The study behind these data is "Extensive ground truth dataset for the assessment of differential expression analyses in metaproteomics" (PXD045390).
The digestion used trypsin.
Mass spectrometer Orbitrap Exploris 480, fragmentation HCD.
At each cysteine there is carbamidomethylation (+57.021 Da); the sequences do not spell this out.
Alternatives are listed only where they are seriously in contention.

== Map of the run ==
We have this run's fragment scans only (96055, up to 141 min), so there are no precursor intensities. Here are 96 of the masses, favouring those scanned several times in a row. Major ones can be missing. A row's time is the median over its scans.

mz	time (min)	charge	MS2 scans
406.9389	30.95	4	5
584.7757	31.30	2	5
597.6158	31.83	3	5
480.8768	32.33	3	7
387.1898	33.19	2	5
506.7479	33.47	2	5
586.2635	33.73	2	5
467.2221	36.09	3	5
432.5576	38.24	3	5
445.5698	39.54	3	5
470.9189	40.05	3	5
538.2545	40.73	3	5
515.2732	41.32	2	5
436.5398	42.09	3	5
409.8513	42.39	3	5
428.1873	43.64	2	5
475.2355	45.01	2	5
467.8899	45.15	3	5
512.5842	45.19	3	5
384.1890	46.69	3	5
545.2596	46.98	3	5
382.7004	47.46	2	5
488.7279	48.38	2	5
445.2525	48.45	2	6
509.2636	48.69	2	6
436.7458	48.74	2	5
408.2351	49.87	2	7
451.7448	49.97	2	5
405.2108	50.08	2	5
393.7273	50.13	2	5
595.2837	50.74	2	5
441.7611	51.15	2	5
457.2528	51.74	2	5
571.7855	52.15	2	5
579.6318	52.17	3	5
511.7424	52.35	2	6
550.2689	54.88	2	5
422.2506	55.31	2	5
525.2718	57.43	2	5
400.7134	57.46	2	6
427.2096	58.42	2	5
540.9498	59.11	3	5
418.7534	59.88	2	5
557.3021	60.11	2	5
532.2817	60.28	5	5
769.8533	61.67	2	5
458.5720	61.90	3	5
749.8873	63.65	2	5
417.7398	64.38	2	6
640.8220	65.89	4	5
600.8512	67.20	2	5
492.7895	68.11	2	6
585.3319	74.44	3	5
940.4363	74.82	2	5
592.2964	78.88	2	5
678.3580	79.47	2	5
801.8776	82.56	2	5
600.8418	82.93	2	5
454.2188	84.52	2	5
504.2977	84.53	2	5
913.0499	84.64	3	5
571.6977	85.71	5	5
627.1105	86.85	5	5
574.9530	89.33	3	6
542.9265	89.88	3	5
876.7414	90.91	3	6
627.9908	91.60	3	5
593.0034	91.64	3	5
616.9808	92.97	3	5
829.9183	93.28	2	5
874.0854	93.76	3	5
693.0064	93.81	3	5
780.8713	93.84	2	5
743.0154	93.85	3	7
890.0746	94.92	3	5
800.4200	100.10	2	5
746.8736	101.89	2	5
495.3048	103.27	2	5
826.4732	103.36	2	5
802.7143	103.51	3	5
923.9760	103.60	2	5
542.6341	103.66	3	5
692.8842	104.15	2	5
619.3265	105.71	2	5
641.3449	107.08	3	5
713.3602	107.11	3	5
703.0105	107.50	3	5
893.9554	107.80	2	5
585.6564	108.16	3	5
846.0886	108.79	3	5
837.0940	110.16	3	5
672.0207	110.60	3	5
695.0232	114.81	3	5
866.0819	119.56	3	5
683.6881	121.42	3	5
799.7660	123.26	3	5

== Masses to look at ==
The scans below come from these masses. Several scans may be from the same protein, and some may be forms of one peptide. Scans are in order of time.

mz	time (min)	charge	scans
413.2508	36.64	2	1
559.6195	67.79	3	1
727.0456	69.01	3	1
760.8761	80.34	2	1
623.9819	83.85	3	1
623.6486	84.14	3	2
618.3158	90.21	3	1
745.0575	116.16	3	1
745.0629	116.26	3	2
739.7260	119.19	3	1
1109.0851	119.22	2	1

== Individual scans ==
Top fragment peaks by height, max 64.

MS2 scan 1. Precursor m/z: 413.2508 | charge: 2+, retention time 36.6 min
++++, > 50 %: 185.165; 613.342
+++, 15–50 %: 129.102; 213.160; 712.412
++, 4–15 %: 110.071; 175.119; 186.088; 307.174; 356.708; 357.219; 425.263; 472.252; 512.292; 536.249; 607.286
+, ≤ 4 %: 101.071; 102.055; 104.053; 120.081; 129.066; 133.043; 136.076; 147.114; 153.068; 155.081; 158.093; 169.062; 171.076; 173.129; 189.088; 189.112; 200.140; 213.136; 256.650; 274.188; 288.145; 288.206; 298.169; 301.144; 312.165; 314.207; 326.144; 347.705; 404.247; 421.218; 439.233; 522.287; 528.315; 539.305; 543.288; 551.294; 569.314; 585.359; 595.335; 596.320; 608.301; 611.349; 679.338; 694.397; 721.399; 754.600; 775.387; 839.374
Peak annotations:
mz,ion
175.119,y1
288.206,y2
425.263,y3
512.292,y4
256.650,y4++
613.342,y5
307.174,y5++
712.412,y6
356.708,y6++
213.160,b2
314.207,b3
158.093,y1-NH3
595.335,y5-H2O
596.320,y5-NH3
298.169,y5-H2O++
694.397,y6-H2O
347.705,y6-H2O++
185.165,a2
404.247,parent-H2O++
171.076,int. TS-H2O
189.088,int. TS
326.144,int. TSH
110.071,Imm-H
Suggested sequence: LVTSHLR (very high)

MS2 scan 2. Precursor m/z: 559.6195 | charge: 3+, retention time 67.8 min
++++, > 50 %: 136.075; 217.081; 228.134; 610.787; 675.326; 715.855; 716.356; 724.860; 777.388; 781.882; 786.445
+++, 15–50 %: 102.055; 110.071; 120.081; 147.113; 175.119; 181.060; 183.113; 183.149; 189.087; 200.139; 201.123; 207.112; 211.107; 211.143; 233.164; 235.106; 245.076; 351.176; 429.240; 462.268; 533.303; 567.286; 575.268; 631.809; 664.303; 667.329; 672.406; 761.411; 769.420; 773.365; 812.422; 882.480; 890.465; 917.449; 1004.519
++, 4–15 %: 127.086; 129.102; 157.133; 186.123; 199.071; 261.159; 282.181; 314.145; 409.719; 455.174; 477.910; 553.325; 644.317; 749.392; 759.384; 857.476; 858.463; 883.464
Peak annotations:
mz,ion
175.119,y1
1004.519,y8
567.286,y9++
631.809,y10++
675.326,y11++
724.860,y12++
781.882,y13++
228.134,b2
759.384,y6-NH3
857.476,y7-H2O
858.463,y7-NH3
429.240,y7-H2O++
715.855,y12-H2O++
773.365,y13-NH3++
211.107,b2-NH3
200.139,a2
102.055,Imm-E
716.356,y12-H2O++ isotope
Suggested sequence: LNVSEEEVISMNRR isolated at M+1 (very high)

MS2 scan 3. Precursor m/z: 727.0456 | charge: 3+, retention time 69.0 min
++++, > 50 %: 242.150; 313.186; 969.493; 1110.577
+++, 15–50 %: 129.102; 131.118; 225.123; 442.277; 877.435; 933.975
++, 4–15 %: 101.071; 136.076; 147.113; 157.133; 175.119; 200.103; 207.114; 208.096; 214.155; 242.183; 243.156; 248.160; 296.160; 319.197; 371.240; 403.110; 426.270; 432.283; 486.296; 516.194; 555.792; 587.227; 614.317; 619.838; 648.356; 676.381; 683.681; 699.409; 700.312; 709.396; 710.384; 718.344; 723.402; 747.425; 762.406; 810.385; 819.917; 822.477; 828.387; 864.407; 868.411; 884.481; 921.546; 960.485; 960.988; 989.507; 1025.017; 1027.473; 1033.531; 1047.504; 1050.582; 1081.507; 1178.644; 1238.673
Peak annotations:
mz,ion
147.113,y1
248.160,y2
319.197,y3
432.283,y4
648.356,y6
747.425,y7
884.481,y8
1110.577,y10
555.792,y10++
1238.673,y11
619.838,y11++
676.381,y12++
762.406,y14++
819.917,y15++
877.435,y16++
933.975,y17++
969.493,y18++
1033.531,y19++
242.150,b2
313.186,b3
426.270,b4
129.102,y1-H2O
960.485,y18-H2O++
960.988,y18-NH3++
1025.017,y19-NH3++
225.123,b2-NH3
296.160,b3-NH3
214.155,a2
200.103,int. QA
403.110,int. DDGD
101.071,Imm-Q
Suggested sequence: IQAIDDGDLKPEHVSEIATK (very high)

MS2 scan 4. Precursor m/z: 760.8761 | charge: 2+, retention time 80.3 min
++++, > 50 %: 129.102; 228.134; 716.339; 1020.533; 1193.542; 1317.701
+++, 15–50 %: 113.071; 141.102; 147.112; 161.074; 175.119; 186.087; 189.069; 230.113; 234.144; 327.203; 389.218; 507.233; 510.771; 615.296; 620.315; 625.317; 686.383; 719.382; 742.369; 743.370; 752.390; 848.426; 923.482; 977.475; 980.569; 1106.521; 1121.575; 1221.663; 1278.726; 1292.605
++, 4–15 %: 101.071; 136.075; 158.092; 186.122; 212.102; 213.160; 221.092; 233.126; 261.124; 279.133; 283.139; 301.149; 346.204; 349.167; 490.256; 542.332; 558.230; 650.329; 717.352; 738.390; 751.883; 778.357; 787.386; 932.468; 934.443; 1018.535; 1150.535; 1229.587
Peak annotations:
mz,ion
175.119,y1
507.233,y4
620.315,y5
719.382,y6
848.426,y7
977.475,y8
1106.521,y9
1193.542,y10
1292.605,y11
228.134,b2
327.203,b3
158.092,y1-NH3
283.139,int. NVS-H2O
301.149,int. NVS
Suggested sequence: LNVSEEEVISMNR isolated at M+1 (very high)

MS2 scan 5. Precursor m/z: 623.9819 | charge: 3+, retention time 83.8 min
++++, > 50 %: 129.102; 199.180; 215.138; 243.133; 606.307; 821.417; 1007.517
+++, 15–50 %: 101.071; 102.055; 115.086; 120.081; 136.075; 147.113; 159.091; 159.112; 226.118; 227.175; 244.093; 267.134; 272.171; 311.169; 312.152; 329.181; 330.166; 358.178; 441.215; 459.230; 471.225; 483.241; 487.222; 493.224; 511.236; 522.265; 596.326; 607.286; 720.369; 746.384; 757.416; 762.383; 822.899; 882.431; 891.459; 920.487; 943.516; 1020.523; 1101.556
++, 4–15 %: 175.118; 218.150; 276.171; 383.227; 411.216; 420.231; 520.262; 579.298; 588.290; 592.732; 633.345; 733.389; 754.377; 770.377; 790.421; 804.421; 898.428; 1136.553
Peak annotations:
mz,ion
147.113,y1
218.150,y2
754.377,y6
882.431,y7
276.171,b2
520.262,b4
633.345,b5
762.383,b6
129.102,y1-H2O
101.071,Imm-Q
102.055,Imm-E
120.081,Imm-F
136.075,Imm-Y
Suggested sequence: KFPM(+15.99)LEPQQEYMLAK isolated at M+1 (moderate)

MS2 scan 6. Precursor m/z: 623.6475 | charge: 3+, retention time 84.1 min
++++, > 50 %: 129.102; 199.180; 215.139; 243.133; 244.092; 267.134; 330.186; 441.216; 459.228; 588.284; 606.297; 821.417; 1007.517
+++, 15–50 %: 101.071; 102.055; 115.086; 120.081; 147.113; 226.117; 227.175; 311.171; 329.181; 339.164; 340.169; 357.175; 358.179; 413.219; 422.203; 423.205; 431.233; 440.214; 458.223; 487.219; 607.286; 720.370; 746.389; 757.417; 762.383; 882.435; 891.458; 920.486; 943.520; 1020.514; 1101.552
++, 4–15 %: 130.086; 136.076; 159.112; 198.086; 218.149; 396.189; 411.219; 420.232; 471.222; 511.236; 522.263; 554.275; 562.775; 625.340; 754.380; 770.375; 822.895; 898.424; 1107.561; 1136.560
Peak annotations:
mz,ion
147.113,y1
218.149,y2
625.340,y5
754.380,y6
882.435,y7
1107.561,y9
554.275,y9++
762.383,b6
129.102,y1-H2O
130.086,y1-NH3
101.071,Imm-Q
102.055,Imm-E
120.081,Imm-F
136.076,Imm-Y
Suggested sequence: KFPM(+15.99)LEPQQEYMLAK (high)

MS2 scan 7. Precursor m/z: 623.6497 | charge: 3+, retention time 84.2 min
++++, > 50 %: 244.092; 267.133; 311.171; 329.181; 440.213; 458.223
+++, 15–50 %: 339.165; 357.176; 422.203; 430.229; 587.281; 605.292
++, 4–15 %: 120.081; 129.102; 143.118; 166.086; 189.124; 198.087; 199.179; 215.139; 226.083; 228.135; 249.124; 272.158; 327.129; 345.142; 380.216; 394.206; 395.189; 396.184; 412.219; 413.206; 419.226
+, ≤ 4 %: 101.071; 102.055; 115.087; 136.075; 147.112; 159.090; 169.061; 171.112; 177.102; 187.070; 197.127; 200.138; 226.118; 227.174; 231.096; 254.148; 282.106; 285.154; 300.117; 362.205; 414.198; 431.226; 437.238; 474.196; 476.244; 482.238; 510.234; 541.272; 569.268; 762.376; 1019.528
Peak annotations:
mz,ion
147.112,y1
762.376,b6
430.229,b7++
129.102,y1-H2O
200.138,y2-H2O
101.071,Imm-Q
102.055,Imm-E
120.081,Imm-F
136.075,Imm-Y
Suggested sequence: KFPM(+15.99)LEPQQEYMLAK (low); KFPMLEPQQEYM(+15.99)LAK (very low)
The fragments leave the site open.

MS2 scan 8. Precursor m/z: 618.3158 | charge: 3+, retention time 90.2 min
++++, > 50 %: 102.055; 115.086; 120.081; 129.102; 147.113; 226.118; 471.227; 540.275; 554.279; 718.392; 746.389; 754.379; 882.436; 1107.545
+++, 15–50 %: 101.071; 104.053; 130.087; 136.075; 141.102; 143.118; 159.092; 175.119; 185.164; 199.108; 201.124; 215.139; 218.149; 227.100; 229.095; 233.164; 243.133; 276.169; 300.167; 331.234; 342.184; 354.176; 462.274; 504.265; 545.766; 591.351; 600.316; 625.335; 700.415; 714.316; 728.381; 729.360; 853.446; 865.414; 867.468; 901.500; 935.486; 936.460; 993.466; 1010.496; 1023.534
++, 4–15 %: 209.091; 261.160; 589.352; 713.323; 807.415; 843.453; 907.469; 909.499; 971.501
Against scan 6, this peptide measures about 16.00 Da lighter. Recurring here: that scan's y1, y2, y5, y6, y7, y9 and y9++. Moved by the same mass: scan 6's b6 to 746.389.
Peak annotations:
mz,ion
147.113,y1
218.149,y2
331.234,y3
462.274,y4
625.335,y5
754.379,y6
882.436,y7
1010.496,y8
1107.545,y9
554.279,y9++
276.169,b2
504.265,b4
746.389,b6
971.501,b8
129.102,y1-H2O
130.087,y1-NH3
201.124,y2-NH3
865.414,y7-NH3
993.466,y8-NH3
545.766,y9-NH3++
600.316,b5-NH3
728.381,b6-H2O
729.360,b6-NH3
718.392,a6
199.108,int. EP-CO
209.091,int. EP-H2O
215.139,int. LE-CO
226.118,int. PQ
227.100,int. EP
243.133,int. LE
342.184,int. PML
354.176,int. PQQ
471.227,int. PMLE
101.071,Imm-Q
102.055,Imm-E
104.053,Imm-M
120.081,Imm-F
136.075,Imm-Y
Suggested sequence: KFPMLEPQQEYMLAK (very high)

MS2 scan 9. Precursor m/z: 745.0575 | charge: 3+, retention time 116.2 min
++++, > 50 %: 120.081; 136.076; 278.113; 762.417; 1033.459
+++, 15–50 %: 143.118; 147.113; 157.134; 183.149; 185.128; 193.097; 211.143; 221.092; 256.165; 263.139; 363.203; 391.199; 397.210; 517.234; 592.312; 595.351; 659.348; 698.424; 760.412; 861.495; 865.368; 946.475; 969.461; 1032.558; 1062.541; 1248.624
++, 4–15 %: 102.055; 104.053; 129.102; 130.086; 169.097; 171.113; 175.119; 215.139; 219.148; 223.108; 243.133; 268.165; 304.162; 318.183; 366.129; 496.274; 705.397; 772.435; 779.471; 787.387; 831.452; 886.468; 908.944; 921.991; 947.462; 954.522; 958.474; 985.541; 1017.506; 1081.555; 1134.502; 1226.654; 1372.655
Peak annotations:
mz,ion
147.113,y1
592.312,y5
705.397,y6
762.417,y7
861.495,y8
1032.558,y10
1248.624,y12
921.991,y18++
221.092,b2
278.113,b3
391.199,b4
886.468,b9
985.541,b10
129.102,y1-H2O
130.086,y1-NH3
698.424,y7-CH4SO
193.097,a2
363.203,a4
268.165,int. GLP
397.210,int. PIGE
496.274,int. PIGEV
102.055,Imm-E
104.053,Imm-M
136.076,Imm-Y
Suggested sequence: GYGLPIGEVVSEGNVGLM(+15.99)QAVK (very high)
Likely interfering peptide: ALAITALGNEFTPAGEM(+15.99)IDER, 3+, precursor 745.70. Ions: y1 175.119, b2 185.128, b3 256.165, y2 304.162, y7 865.368, b10 954.522, y9 1033.459, y10 1134.502

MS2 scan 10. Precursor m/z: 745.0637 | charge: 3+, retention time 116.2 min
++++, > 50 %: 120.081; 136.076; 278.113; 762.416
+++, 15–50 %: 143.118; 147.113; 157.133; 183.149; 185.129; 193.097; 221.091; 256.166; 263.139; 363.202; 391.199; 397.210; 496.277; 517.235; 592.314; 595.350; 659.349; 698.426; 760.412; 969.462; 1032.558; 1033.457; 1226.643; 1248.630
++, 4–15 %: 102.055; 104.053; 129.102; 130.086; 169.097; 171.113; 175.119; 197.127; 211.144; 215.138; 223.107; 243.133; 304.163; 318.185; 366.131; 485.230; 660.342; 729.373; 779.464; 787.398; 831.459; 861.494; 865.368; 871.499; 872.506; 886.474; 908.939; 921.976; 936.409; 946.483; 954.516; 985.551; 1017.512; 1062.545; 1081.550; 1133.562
Same precursor as scan 9 and at about the same time. Shared peaks include scan 9's b10, y1, y5, y7, y8, y10, y12 and y18++.
Peak annotations:
mz,ion
147.113,y1
592.314,y5
762.416,y7
861.494,y8
1032.558,y10
1248.630,y12
921.976,y18++
221.091,b2
278.113,b3
391.199,b4
787.398,b8
886.474,b9
985.551,b10
129.102,y1-H2O
130.086,y1-NH3
698.426,y7-CH4SO
193.097,a2
363.202,a4
397.210,int. PIGE
496.277,int. PIGEV
595.350,int. PIGEVV
102.055,Imm-E
104.053,Imm-M
136.076,Imm-Y
Suggested sequence: GYGLPIGEVVSEGNVGLM(+15.99)QAVK (high)

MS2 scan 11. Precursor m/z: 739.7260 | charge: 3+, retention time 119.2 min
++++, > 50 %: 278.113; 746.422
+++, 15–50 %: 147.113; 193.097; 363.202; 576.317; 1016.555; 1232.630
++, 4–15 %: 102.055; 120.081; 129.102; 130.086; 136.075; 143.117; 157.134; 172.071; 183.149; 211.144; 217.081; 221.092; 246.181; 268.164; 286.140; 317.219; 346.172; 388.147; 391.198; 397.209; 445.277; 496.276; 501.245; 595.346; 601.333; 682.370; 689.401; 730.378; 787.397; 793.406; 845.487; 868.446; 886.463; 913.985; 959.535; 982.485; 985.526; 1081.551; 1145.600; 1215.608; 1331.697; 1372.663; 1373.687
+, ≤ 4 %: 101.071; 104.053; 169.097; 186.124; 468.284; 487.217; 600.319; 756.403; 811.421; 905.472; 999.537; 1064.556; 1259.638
Compared with scan 9, the neutral mass is about 15.99 Da lighter. Shared peaks include scan 9's b2, b3, b4, b9, b10 and y1. Moved by the same mass: that scan's y5 to 576.317, y6 to 689.401, y7 to 746.422, y8 to 845.487, y10 to 1016.555.
Peak annotations:
mz,ion
147.113,y1
246.181,y2
317.219,y3
445.277,y4
576.317,y5
689.401,y6
746.422,y7
845.487,y8
959.535,y9
1016.555,y10
1145.600,y11
1232.630,y12
1331.697,y13
913.985,y18++
221.092,b2
278.113,b3
391.198,b4
601.333,b6
787.397,b8
886.463,b9
985.526,b10
1372.663,b14
129.102,y1-H2O
130.086,y1-NH3
999.537,y10-NH3
1215.608,y12-NH3
905.472,y18-NH3++
193.097,a2
363.202,a4
172.071,int. GN
183.149,int. LP-CO
211.144,int. LP
217.081,int. SE
268.164,int. GLP
286.140,int. GEV
388.147,int. SEGN
397.209,int. PIGE
496.276,int. PIGEV
595.346,int. PIGEVV
101.071,Imm-Q
102.055,Imm-E
104.053,Imm-M
136.075,Imm-Y
Suggested sequence: GYGLPIGEVVSEGNVGLMQAVK (very high)

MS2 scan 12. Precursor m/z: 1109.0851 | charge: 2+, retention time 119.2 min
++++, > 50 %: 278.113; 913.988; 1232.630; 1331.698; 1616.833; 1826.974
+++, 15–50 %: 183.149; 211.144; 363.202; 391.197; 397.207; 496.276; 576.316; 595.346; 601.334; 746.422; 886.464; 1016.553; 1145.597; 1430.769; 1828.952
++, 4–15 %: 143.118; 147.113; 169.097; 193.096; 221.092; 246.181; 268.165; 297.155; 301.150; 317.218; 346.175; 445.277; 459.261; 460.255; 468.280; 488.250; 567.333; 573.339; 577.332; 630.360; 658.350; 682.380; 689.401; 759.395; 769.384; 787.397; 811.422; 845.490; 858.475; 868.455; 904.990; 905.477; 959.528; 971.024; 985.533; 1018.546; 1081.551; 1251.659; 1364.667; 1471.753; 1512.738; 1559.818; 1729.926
The same neutral mass as scan 11, at another charge and at about the same time. Recurring here: scan 11's y7, y8, y9, y10, y11, y12, y13 and y18++.
Peak annotations:
mz,ion
147.113,y1
246.181,y2
317.218,y3
445.277,y4
576.316,y5
689.401,y6
746.422,y7
845.490,y8
959.528,y9
1016.553,y10
1145.597,y11
1232.630,y12
1331.698,y13
1430.769,y14
1559.818,y15
1616.833,y16
1729.926,y17
1826.974,y18
913.988,y18++
221.092,b2
278.113,b3
391.197,b4
488.250,b5
601.334,b6
658.350,b7
787.397,b8
886.464,b9
985.533,b10
1471.753,b15
904.990,y18-H2O++
905.477,y18-NH3++
769.384,b8-H2O
868.455,b9-H2O
193.096,a2
363.202,a4
460.255,a5
573.339,a6
630.360,a7
858.475,a9
183.149,int. LP-CO
211.144,int. LP
268.165,int. GLP
397.207,int. PIGE
496.276,int. PIGEV
595.346,int. PIGEVV
Suggested sequence: GYGLPIGEVVSEGNVGLMQAVK (very high)

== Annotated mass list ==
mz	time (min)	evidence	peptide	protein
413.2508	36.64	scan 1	LVTSHLR	rpoH
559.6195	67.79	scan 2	LNVSEEEVISMNRR isolated at M+1	rpoH
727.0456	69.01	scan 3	IQAIDDGDLKPEHVSEIATK	rpoH
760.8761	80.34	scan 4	LNVSEEEVISMNR isolated at M+1	rpoH
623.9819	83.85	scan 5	KFPM(+15.99)LEPQQEYMLAK isolated at M+1 (uncertain)	rpoH, if the peptide is right
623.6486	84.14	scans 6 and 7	KFPM(+15.99)LEPQQEYMLAK	rpoH
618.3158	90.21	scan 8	KFPMLEPQQEYMLAK	rpoH
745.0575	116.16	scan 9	GYGLPIGEVVSEGNVGLM(+15.99)QAVK	rpoH
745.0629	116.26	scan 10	GYGLPIGEVVSEGNVGLM(+15.99)QAVK	rpoH
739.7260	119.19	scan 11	GYGLPIGEVVSEGNVGLMQAVK	rpoH
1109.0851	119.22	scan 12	GYGLPIGEVVSEGNVGLMQAVK	rpoH

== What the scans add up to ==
- Scans 1, 2, 3, 4, 6, 8, 9, 10, 11 and 12: 6 peptides of RNA polymerase sigma factor RpoH (rpoH, Q1MCS4, Rhizobium johnstonii). These scans cover residues 25-39, 53-59, 70-91 and 146-179 of its 302 residues. Scans 5 and 7 may belong here too.